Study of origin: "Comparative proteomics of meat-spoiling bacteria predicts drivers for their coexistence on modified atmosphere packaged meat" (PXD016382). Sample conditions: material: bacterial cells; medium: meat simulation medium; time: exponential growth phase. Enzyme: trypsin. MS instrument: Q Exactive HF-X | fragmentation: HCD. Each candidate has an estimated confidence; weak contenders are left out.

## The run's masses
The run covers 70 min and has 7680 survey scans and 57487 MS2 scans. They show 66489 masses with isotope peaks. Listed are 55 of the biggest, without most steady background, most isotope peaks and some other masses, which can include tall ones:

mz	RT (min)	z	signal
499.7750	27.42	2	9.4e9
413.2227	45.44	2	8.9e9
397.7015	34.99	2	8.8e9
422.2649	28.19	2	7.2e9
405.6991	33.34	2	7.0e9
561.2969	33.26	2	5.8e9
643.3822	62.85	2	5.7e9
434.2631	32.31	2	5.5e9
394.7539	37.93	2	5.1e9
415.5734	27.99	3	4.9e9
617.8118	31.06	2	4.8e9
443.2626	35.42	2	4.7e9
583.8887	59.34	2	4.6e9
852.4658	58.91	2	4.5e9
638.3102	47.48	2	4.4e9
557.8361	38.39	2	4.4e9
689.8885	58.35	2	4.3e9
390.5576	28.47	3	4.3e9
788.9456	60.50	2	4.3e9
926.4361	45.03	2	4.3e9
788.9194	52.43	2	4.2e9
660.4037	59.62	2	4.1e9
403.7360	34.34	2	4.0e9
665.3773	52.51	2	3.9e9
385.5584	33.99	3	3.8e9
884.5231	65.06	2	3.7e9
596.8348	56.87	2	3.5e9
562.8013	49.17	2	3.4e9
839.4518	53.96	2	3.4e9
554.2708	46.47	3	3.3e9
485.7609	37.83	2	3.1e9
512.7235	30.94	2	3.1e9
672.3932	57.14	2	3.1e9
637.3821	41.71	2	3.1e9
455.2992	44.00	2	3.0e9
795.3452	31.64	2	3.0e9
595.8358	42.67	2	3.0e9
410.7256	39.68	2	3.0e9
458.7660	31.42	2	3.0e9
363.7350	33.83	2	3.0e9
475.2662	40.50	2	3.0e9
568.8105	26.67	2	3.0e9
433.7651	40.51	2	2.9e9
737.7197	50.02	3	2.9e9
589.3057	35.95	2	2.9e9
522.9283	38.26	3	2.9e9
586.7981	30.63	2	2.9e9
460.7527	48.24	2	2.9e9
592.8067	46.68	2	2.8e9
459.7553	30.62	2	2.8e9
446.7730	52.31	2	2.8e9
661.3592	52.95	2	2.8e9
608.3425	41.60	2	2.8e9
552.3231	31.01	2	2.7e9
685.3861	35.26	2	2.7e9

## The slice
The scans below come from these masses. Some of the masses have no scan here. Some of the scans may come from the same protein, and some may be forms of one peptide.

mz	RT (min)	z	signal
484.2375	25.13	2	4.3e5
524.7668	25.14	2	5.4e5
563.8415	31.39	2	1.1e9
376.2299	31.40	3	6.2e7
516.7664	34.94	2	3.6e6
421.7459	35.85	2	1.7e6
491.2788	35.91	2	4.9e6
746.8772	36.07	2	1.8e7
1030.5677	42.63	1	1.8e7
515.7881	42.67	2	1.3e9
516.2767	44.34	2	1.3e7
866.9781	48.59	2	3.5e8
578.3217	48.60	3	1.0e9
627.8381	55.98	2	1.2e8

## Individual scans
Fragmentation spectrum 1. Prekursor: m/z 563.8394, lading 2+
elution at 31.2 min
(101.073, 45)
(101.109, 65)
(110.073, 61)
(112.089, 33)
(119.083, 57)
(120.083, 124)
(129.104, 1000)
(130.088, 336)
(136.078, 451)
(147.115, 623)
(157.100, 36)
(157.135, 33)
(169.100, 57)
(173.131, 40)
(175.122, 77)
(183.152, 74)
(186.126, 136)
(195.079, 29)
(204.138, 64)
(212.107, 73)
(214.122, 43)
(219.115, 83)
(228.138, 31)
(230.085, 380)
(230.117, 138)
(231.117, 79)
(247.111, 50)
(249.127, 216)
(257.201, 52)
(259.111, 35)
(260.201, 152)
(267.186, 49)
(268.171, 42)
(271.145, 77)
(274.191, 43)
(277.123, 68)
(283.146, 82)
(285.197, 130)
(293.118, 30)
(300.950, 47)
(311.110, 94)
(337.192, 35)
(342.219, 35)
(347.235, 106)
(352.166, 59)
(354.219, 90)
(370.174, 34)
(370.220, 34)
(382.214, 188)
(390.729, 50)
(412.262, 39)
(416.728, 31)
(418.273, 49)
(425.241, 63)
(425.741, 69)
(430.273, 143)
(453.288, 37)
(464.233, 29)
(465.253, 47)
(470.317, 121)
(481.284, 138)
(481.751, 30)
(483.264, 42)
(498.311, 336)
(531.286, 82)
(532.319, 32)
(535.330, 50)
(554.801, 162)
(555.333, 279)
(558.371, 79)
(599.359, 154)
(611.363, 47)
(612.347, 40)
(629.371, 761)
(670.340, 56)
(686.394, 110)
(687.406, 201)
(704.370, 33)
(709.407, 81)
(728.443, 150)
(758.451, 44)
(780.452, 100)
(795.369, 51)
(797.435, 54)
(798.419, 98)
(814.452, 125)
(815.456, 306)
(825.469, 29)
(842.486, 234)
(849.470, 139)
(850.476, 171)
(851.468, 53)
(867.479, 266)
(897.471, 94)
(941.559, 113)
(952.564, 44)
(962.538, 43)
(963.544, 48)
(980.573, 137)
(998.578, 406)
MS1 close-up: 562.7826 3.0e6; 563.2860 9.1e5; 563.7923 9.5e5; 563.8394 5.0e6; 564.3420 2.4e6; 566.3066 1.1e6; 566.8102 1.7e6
Fragment assignments:
mz,ion
147.12,y1
260.20,y2
347.24,y3
418.27,y4
532.32,y5
629.37,y6
728.44,y7
842.49,y8
941.56,y9
998.58,y10
186.13,b2
285.20,b3
498.31,b5
709.41,b7
780.45,b8
390.73,b8(2+)
867.48,b9
980.57,b10
129.10,y1-18
130.09,y1-17
611.36,y6-18
612.35,y6-17
825.47,y8-17
169.10,b2-17
267.19,b3-18
268.17,b3-17
382.21,b4-17
481.28,b5-17
849.47,b9-18
425.24,b9-18(2+)
963.54,b10-17
101.11,a1
257.20,a3
470.32,a5
555.33,precursor-17(2+)
157.10,int GV
212.11,int PN
214.12,int VN
271.15,int GVN
283.15,int PNA
483.26,int PNASI
Putative peptide: KGVNVPNASIK
Reliability: very strong, 99%
Other candidates: none close

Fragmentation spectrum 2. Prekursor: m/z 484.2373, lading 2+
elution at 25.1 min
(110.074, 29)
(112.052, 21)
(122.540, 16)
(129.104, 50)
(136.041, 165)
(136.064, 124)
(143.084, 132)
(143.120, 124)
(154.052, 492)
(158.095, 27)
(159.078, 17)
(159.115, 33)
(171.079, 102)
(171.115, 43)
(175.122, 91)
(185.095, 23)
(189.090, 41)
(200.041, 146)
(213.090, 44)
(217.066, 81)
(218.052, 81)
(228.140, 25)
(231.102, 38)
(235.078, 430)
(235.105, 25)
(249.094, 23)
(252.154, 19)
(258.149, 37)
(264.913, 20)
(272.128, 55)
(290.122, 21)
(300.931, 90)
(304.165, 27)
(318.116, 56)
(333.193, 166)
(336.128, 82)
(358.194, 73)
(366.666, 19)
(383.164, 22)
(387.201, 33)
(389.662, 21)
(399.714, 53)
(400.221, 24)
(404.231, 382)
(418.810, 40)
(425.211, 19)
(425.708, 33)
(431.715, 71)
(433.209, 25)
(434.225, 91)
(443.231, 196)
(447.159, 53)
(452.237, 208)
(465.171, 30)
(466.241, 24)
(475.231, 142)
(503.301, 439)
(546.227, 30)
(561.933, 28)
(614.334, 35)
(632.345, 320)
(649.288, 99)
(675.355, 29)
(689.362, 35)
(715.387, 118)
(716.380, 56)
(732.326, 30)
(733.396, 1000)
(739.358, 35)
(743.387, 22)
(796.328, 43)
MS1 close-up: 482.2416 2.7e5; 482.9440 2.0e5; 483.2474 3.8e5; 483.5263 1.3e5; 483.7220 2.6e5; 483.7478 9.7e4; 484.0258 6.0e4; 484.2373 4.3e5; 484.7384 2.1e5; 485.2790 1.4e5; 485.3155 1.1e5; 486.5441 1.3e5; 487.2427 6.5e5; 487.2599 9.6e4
Fragment assignments:
mz,ion
175.12,y1
333.19,y3
404.23,y4
503.30,y5
252.15,y5(2+)
632.35,y6
733.40,y7
235.08,b2
336.13,b3
465.17,b4
158.10,y1-17
387.20,y4-17
614.33,y6-18
715.39,y7-18
358.19,y7-18(2+)
431.72,y8-18(2+)
171.08,b2-64
217.07,b2-18
272.13,b3-64
318.12,b3-18
447.16,b4-18
546.23,b5-18
452.24,precursor-64(2+)
475.23,precursor-18(2+)
143.12,int VA-28
159.08,int GT
171.12,int VA
213.09,int TE-18
228.14,int VAG
231.10,int TE
249.09,int M[+15.9949]T
Putative peptide: SM[+15.9949]TEVAGTR
Reliability: very strong, 99%
Other candidates: none close

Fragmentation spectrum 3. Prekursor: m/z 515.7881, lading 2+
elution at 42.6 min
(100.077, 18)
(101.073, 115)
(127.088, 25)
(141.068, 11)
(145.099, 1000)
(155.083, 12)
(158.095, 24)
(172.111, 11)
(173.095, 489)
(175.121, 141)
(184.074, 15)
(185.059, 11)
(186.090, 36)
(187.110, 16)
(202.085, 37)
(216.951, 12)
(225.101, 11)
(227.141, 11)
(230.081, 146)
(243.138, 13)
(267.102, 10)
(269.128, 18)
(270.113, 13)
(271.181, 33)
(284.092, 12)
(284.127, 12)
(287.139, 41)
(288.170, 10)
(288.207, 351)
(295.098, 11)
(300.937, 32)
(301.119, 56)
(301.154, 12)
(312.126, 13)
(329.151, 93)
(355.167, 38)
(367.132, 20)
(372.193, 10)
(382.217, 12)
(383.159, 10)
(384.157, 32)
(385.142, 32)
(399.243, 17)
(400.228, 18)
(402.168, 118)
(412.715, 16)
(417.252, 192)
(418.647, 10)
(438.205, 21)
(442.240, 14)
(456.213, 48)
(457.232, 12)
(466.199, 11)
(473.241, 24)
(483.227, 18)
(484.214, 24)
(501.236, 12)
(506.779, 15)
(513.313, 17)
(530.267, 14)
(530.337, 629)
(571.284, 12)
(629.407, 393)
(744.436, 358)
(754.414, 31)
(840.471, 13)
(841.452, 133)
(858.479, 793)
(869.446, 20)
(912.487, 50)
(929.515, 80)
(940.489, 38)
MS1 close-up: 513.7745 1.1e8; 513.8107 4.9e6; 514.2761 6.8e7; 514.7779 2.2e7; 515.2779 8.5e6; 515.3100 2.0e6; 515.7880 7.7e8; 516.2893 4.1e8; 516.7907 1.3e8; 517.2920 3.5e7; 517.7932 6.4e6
Fragment assignments:
mz,ion
175.12,y1
288.21,y2
417.25,y3
530.34,y4
629.41,y5
744.44,y6
858.48,y7
929.52,y8
173.10,b2
287.14,b3
402.17,b4
501.24,b5
158.10,y1-17
271.18,y2-17
399.24,y3-18
400.23,y3-17
513.31,y4-17
840.47,y7-18
841.45,y7-17
912.49,y8-17
155.08,b2-18
269.13,b3-18
270.11,b3-17
384.16,b4-18
385.14,b4-17
483.23,b5-18
484.21,b5-17
145.10,a2
473.24,a5
506.78,precursor-18(2+)
186.09,int AN
202.09,int ND-28
230.08,int ND
243.14,int LE
301.12,int AND
329.15,int NDV
457.23,int DVLE
Putative peptide: TANDVLEIR
Reliability: very strong, 99%
Other candidates: none close

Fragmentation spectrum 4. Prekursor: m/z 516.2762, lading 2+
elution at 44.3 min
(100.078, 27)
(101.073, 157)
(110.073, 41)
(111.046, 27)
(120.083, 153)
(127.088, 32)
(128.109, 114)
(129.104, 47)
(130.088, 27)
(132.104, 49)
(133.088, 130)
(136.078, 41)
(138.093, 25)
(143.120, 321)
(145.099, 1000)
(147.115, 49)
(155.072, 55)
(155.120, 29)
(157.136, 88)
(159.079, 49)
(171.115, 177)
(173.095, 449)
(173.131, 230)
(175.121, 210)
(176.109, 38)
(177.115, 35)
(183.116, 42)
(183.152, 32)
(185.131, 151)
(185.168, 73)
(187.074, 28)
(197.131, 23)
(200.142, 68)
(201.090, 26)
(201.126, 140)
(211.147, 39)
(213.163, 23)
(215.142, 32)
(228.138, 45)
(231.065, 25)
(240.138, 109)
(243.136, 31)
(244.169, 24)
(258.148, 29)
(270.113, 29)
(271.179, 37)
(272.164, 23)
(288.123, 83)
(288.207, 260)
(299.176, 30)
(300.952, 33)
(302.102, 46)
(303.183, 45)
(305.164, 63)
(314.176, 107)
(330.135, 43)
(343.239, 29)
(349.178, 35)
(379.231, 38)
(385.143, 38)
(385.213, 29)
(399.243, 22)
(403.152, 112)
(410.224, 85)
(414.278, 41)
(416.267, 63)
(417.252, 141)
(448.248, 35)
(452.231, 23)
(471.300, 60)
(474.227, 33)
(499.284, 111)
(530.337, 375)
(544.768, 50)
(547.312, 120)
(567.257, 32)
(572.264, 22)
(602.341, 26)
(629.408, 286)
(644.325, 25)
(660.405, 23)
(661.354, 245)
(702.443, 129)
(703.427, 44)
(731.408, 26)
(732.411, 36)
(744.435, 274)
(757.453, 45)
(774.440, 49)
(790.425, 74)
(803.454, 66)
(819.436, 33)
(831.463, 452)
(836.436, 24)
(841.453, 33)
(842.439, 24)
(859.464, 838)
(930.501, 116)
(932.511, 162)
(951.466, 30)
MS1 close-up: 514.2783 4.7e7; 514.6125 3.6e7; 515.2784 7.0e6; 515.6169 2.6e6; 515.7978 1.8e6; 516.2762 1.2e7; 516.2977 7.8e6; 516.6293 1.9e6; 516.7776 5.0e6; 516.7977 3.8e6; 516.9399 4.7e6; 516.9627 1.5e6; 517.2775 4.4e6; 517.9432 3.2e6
Against scan 3, this peptide measures about 0.98 Da heavier. Recurring here: scan 3's b2, y1, y2, y3, y4, y5 and y6. Shifted by that mass: scan 3's b3 to 288.12, b4 to 403.15, y7 to 859.46, y8 to 930.50.
Fragment assignments:
mz,ion
175.12,y1
288.21,y2
417.25,y3
530.34,y4
629.41,y5
744.44,y6
859.46,y7
930.50,y8
173.10,b2
288.12,b3
403.15,b4
271.18,y2-17
399.24,y3-18
841.45,y7-18
842.44,y7-17
270.11,b3-18
385.14,b4-18
145.10,a2
159.08,int AN[+0.9840]-28
185.17,int VL-28
187.07,int AN[+0.9840]
213.16,int VL
215.14,int LE-28
231.07,int N[+0.9840]D
243.14,int LE
302.10,int AN[+0.9840]D
330.14,int N[+0.9840]DV
Putative peptide: TAN[+0.9840]DVLEIR
Reliability: very strong, 99%
Other candidates: none close

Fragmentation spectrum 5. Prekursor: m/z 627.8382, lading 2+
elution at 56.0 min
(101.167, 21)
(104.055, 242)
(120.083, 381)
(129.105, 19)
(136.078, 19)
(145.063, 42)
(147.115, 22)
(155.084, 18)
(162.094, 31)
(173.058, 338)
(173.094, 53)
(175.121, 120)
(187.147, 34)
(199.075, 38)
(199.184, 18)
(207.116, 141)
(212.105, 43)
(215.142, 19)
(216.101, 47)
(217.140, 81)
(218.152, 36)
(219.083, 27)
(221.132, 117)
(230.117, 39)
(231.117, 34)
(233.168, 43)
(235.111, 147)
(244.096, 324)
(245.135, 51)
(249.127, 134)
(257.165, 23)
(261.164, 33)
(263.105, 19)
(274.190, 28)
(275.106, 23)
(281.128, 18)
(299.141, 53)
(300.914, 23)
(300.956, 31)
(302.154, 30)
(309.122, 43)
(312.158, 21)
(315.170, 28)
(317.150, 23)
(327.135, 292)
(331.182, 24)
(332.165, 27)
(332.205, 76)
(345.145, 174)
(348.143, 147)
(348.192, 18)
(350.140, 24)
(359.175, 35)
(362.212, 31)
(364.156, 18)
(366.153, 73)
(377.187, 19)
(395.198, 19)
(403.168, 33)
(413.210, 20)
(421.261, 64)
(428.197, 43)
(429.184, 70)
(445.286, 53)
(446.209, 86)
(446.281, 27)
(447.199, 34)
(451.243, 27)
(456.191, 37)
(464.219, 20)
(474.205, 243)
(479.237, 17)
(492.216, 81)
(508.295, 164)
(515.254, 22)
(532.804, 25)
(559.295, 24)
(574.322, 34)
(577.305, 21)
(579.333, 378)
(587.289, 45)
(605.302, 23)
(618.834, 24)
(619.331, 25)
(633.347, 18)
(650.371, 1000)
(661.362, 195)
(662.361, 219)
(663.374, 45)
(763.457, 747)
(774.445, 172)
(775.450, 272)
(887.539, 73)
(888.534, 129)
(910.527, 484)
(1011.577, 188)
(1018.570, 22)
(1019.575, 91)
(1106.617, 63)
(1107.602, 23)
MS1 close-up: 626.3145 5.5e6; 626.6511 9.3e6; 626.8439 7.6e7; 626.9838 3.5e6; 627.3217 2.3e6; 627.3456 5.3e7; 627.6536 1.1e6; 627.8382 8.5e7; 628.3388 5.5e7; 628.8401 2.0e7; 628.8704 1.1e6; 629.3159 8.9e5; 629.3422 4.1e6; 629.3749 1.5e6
Fragment assignments:
mz,ion
175.12,y1
274.19,y2
421.26,y3
508.30,y4
579.33,y5
650.37,y6
763.46,y7
910.53,y8
1011.58,y9
173.06,b2
244.10,b3
345.15,b4
492.22,b5
605.30,b6
257.17,y2-17
633.35,y6-17
532.80,y10-18(2+)
327.14,b4-18
474.21,b5-18
587.29,b6-18
145.06,a2
216.10,a3
317.15,a4
464.22,a5
577.31,a6
618.83,precursor-18(2+)
155.08,int AT-18
173.09,int AT
207.12,int SF-28
212.11,int GAT-18
221.13,int TF-28
230.12,int GAT
231.12,int TF-18
233.17,int FI-28
235.11,int SF
249.13,int TF
261.16,int FI
362.21,int TFI
377.19,int GATF
120.08,imm. F
619.33,precursor-18(2+) isotope
Putative peptide: N[+0.9840]GATFIAASFVR
Reliability: very strong, 99%
Other candidates: none close

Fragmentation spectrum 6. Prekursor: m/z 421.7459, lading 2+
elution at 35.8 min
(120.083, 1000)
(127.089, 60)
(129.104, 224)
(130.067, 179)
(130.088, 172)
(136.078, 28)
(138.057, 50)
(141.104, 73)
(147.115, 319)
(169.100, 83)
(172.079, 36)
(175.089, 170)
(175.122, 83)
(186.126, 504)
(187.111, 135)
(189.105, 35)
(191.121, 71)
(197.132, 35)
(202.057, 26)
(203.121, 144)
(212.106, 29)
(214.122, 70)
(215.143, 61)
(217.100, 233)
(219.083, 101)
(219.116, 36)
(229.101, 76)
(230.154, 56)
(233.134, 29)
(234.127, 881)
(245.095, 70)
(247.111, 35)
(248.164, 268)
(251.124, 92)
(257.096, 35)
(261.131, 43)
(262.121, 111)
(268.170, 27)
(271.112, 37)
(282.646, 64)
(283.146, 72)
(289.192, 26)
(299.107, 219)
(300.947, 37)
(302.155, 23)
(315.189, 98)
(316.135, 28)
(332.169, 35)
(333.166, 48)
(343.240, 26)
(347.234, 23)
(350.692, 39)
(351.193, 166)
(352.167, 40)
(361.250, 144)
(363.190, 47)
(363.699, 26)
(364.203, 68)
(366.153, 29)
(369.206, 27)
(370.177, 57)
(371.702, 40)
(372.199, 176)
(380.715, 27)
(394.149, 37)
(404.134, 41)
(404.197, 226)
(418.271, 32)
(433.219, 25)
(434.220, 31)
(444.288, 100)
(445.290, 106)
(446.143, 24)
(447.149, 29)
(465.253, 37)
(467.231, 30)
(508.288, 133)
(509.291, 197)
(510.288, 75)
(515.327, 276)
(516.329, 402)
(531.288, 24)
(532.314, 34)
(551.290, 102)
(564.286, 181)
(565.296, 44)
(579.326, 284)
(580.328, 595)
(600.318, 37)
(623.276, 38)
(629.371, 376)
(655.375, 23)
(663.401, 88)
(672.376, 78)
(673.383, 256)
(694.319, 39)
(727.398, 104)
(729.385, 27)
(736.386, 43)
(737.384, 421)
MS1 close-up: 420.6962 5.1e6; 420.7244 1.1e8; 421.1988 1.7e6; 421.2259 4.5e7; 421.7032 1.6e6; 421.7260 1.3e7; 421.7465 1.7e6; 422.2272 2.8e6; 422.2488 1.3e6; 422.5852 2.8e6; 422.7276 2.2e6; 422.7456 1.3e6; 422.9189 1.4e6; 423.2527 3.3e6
Relative to scan 1, the neutral mass is about 284.19 Da lighter. Recurring here: scan 1's y1, y3, y4, y5 and y6. Moved by the same mass: scan 1's b5 to 214.12 (b2 here).
Fragment assignments:
mz,ion
147.12,y1
347.23,y3
418.27,y4
532.31,y5
629.37,y6
315.19,y6(2+)
214.12,b2
129.10,y1-18
130.09,y1-17
186.13,a2
Putative peptide: NVPNASIK
Reliability: moderate, 70%
Other candidates: other, very weak, 30%

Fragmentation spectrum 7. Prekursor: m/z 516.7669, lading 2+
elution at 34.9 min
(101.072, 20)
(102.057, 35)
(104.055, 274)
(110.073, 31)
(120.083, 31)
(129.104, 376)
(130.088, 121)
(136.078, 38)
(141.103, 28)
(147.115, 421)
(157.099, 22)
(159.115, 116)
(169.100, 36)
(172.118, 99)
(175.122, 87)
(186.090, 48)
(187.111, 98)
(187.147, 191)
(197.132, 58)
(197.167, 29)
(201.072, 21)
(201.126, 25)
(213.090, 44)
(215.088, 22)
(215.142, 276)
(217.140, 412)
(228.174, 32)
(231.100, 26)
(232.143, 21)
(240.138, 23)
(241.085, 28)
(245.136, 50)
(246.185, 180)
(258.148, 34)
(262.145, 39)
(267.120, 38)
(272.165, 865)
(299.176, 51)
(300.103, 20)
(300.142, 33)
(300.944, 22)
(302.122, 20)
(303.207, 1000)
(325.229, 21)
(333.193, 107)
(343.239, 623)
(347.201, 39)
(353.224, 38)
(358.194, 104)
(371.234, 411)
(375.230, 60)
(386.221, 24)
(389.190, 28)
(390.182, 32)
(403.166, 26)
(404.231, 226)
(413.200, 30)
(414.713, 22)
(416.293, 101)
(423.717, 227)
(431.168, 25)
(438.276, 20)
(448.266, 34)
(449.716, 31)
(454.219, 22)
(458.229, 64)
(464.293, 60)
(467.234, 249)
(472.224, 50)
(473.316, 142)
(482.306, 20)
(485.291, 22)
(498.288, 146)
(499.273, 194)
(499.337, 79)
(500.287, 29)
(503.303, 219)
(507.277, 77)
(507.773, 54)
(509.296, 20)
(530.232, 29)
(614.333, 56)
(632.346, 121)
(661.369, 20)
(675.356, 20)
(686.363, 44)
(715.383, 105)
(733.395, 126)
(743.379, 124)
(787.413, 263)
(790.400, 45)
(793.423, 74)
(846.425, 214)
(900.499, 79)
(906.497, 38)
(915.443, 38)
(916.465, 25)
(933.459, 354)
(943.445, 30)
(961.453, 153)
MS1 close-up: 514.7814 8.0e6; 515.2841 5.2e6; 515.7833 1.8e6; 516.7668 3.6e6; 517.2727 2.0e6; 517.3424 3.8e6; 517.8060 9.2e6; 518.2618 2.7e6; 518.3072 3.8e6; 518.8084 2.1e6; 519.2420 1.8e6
Against scan 2, the neutral mass is about 65.06 Da heavier. Shared peaks include that scan's y1, y3, y4, y5 and y6. Moved by the same mass: that scan's b4 to 530.23 (b5 here).
Fragment assignments:
mz,ion
175.12,y1
333.19,y3
404.23,y4
503.30,y5
632.35,y6
715.38,y7
358.19,y7(2+)
846.43,y8
423.72,y8(2+)
933.46,y9
467.23,y9(2+)
187.11,b2
530.23,b5
386.22,y4-18
485.29,y5-18
614.33,y6-18
414.71,y8-18(2+)
915.44,y9-18
458.23,y9-18(2+)
169.10,b2-18
300.14,b3-18
159.12,a2
302.12,int SMT[-18.0106]
431.17,int SMT[-18.0106]E
102.06,imm. E
104.06,imm. M
Putative peptide: VSMT[-18.0106]EVAGTR
Reliability: weak, 60%
Other candidates: other, weak, 40%

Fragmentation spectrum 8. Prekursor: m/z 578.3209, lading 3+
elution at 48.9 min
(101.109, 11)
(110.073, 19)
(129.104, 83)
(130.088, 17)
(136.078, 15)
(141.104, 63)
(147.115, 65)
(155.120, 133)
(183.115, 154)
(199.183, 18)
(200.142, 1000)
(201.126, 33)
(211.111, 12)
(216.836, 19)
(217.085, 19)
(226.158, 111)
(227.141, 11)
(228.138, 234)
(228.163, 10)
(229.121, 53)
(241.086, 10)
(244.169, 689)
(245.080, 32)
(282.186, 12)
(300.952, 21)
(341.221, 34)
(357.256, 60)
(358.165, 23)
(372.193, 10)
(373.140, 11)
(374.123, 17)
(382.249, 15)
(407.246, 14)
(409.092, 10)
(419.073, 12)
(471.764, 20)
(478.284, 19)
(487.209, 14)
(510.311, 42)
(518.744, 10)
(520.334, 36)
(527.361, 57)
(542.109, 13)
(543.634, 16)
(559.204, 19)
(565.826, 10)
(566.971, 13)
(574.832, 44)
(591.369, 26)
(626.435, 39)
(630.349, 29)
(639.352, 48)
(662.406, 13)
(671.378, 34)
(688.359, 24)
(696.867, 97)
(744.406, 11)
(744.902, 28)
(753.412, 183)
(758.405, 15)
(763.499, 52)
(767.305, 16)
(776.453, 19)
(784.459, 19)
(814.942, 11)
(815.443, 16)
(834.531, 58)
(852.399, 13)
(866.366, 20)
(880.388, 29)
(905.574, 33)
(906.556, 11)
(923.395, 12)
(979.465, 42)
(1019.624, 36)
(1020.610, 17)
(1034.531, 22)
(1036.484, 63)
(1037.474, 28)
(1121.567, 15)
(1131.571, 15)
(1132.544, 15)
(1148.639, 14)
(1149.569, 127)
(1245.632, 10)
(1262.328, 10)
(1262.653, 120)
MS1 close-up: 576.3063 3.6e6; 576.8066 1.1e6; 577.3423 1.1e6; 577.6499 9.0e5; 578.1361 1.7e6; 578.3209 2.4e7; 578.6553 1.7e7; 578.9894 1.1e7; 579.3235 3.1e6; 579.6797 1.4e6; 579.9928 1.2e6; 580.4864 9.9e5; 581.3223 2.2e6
Fragment assignments:
mz,ion
147.12,y1
244.17,y2
357.26,y3
527.36,y5
626.44,y6
763.50,y7
382.25,y7(2+)
834.53,y8
905.57,y9
1019.62,y10
510.31,y10(2+)
574.83,y11(2+)
639.35,y12(2+)
696.87,y13(2+)
753.41,y14(2+)
228.14,b2
341.22,b3
129.10,y1-18
130.09,y1-17
226.16,y2-18
227.14,y2-17
565.83,y11-18(2+)
630.35,y12-18(2+)
688.36,y13-17(2+)
744.41,y14-18(2+)
744.90,y14-17(2+)
211.11,b2-17
200.14,a2
201.13,int LD-28
217.09,int DE-28
229.12,int LD
245.08,int DE
358.17,int LDE
373.14,int EEN
374.12,int DEE
407.25,int HVGI
487.21,int LDEE
101.11,imm. K
110.07,imm. H
Putative peptide: NILDEENAAHVGIIPK
Reliability: very strong, 99%
Other candidates: none close

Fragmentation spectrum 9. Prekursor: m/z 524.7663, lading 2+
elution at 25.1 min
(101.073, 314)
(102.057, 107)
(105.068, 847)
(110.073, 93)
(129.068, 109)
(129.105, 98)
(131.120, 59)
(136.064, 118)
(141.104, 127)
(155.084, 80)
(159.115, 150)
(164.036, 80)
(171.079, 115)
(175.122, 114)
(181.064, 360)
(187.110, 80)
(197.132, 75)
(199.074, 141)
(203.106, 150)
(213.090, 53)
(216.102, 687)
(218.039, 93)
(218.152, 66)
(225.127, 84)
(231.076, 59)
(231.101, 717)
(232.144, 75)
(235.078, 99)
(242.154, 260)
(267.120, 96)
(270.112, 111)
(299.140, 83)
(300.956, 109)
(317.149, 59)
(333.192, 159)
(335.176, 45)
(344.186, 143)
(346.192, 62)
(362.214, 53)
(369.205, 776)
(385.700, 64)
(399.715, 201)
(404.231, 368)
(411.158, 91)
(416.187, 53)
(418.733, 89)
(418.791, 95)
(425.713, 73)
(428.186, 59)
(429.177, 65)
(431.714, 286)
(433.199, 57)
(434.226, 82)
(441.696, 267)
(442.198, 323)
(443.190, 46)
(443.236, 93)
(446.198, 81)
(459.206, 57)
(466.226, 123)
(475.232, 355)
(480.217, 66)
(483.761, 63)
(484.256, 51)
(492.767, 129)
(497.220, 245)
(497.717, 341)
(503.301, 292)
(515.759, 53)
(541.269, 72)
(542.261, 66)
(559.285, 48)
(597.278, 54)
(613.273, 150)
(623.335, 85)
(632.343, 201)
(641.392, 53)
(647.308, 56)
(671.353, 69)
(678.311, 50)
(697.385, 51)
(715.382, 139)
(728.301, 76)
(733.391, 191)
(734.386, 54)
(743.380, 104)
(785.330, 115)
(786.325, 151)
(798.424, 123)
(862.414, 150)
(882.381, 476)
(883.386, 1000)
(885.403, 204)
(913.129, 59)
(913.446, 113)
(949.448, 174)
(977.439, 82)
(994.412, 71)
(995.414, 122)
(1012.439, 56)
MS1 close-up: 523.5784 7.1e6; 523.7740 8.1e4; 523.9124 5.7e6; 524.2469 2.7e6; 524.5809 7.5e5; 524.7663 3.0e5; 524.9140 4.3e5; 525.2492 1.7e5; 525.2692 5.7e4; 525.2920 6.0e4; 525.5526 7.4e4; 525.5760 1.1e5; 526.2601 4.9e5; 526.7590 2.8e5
Against scan 2, the neutral mass is about 81.06 Da heavier. The two peak together, so the shorter may have broken off the longer in the ion source. Recurring here: scan 2's y1, y3, y4, y5 and y6.
Fragment assignments:
mz,ion
175.12,y1
333.19,y3
404.23,y4
503.30,y5
632.34,y6
715.38,y7
862.41,y8
431.71,y8(2+)
949.45,y9
475.23,y9(2+)
187.11,b2
798.42,y8-64
399.72,y8-64(2+)
466.23,y9-18(2+)
159.12,a2
492.77,precursor-64(2+)
515.76,precursor-18(2+)
102.06,imm. E
Putative peptide: VSM[+15.9949]T[-18.0106]EVAGTR
Reliability: strong, 90%
Other candidates: none close

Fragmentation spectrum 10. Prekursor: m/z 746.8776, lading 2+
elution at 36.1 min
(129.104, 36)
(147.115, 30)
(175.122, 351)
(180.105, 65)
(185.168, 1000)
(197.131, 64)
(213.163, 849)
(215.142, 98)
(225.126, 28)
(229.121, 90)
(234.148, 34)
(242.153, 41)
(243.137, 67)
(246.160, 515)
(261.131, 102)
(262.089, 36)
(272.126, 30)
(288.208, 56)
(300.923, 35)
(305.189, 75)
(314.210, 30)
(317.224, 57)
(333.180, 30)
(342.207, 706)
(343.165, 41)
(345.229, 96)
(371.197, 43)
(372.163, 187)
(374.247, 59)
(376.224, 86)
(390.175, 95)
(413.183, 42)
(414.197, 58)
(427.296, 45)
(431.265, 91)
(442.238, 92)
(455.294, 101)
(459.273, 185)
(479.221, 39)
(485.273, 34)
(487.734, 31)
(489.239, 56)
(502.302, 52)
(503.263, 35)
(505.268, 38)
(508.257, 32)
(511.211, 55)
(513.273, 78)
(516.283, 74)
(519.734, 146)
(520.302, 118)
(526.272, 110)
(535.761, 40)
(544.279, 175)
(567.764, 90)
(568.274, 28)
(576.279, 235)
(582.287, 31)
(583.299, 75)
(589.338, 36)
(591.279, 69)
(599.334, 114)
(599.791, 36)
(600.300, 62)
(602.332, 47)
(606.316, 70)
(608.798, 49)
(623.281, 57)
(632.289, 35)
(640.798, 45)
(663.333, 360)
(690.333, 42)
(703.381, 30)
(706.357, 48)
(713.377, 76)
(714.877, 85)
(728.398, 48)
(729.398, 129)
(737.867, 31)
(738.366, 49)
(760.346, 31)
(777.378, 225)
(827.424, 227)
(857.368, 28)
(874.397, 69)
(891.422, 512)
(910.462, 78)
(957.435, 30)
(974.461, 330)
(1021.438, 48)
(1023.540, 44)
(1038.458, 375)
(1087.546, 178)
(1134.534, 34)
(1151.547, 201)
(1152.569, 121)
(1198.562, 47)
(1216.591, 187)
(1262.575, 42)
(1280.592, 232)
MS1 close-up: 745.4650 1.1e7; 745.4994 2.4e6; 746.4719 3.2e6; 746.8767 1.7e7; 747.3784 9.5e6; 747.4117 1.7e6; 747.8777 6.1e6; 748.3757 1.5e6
Fragment assignments:
mz,ion
175.12,y1
246.16,y2
345.23,y3
459.27,y4
606.32,y5
663.33,y6
777.38,y7
891.42,y8
1038.46,y9
519.73,y9(2+)
1151.55,y10
576.28,y10(2+)
1280.59,y11
640.80,y11(2+)
690.33,y12(2+)
213.16,b2
342.21,b3
455.29,b4
602.33,b5
599.33,y6-64
713.38,y7-64
760.35,y7-17
827.42,y8-64
874.40,y8-17
974.46,y9-64
1021.44,y9-17
487.73,y9-64(2+)
1087.55,y10-64
544.28,y10-64(2+)
567.76,y10-17(2+)
1216.59,y11-64
1262.58,y11-18
608.80,y11-64(2+)
632.29,y11-17(2+)
185.17,a2
314.21,a3
427.30,a4
714.88,precursor-64(2+)
737.87,precursor-18(2+)
738.37,precursor-17(2+)
215.14,int EL-28
225.13,int EL-18
229.12,int VE
243.14,int EL
261.13,int LM[+15.9949]
262.09,int M[+15.9949]N
372.16,int ELM[+15.9949]-18
390.18,int ELM[+15.9949]
Putative peptide: LVELM[+15.9949]NNGM[+15.9949]NVAR
Reliability: very strong, 99%
Other candidates: none close

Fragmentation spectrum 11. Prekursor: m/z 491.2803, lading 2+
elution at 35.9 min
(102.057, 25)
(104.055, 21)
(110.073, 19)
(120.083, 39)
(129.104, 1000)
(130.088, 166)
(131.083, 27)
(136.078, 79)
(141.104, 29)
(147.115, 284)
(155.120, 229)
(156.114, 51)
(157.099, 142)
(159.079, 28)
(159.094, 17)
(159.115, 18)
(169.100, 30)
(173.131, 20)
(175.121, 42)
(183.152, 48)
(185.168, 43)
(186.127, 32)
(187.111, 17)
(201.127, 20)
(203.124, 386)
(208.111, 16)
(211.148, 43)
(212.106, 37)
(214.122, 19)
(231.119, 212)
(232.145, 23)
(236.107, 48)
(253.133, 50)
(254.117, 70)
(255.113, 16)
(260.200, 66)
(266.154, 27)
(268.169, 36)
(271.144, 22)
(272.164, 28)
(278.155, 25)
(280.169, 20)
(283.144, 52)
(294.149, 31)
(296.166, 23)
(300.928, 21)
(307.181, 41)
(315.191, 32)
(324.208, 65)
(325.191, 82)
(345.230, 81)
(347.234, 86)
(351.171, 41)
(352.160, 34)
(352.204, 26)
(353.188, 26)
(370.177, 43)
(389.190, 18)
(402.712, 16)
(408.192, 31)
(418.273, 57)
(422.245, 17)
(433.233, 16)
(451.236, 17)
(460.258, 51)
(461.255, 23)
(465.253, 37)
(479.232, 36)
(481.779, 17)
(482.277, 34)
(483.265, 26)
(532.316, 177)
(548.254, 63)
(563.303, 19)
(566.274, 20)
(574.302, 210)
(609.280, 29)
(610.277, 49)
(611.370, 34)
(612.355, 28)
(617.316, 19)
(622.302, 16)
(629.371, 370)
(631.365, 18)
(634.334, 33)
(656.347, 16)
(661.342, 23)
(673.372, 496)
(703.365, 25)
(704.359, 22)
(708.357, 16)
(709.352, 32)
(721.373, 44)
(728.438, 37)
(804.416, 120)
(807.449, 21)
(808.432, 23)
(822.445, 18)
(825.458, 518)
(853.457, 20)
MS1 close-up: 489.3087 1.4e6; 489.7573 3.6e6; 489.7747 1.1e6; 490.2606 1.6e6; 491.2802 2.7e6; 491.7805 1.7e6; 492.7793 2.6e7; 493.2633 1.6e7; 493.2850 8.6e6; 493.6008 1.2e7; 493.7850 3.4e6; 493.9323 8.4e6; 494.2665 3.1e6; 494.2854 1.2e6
Compared with scan 1, the neutral mass is about 145.12 Da lighter. Recurring here: scan 1's y1, y2, y3, y4, y5, y6 and y7. Shifted by that mass: that scan's b5 to 353.19 (b4 here).
Fragment assignments:
mz,ion
147.12,y1
260.20,y2
347.23,y3
418.27,y4
532.32,y5
629.37,y6
315.19,y6(2+)
728.44,y7
825.46,y8
157.10,b2
254.12,b3
353.19,b4
130.09,y1-17
807.45,y8-18
808.43,y8-17
236.11,b3-18
617.32,b7-18
129.10,a2
325.19,a4
482.28,precursor-18(2+)
131.08,int AS-28
159.08,int AS
173.13,int SI-28
201.13,int SI
212.11,int PN
272.16,int ASI
283.14,int PNA
294.15,int N[-17.0265]VP
296.17,int VN[-17.0265]V
370.18,int PNAS
408.19,int N[-17.0265]VPN
483.27,int PNASI
Putative peptide: GVN[-17.0265]VPNASIK
Reliability: moderate, 75%
Other candidates: other, very weak, 25%

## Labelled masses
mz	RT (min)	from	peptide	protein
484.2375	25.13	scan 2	SM[+15.9949]TEVAGTR	pyk
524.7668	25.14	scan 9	VSM[+15.9949]T[-18.0106]EVAGTR	pyk
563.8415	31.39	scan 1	KGVNVPNASIK	pyk
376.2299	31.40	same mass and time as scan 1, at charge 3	KGVNVPNASIK	pyk
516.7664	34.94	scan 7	VSMT[-18.0106]EVAGTR (uncertain)	pyk, if the peptide is right
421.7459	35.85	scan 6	NVPNASIK (uncertain)	pyk, if the peptide is right
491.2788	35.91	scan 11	GVN[-17.0265]VPNASIK (uncertain)	pyk, if the peptide is right
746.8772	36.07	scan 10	LVELM[+15.9949]NNGM[+15.9949]NVAR	pyk
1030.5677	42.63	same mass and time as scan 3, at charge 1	TANDVLEIR	pyk
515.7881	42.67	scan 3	TANDVLEIR	pyk
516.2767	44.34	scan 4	TAN[+0.9840]DVLEIR	pyk
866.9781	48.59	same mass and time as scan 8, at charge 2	NILDEENAAHVGIIPK	pyk
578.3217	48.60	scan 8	NILDEENAAHVGIIPK	pyk
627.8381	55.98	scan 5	N[+0.9840]GATFIAASFVR	pyk

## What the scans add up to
- Scans 1, 2, 3, 4, 5, 8, 9 and 10: 7 peptides of Pyruvate kinase (pyk, A0A1D2LXA8). These scans cover residues 20-32, 93-102, 157-167 and 185-221 of its 474 residues. Scans 6, 7 and 11 may belong here too.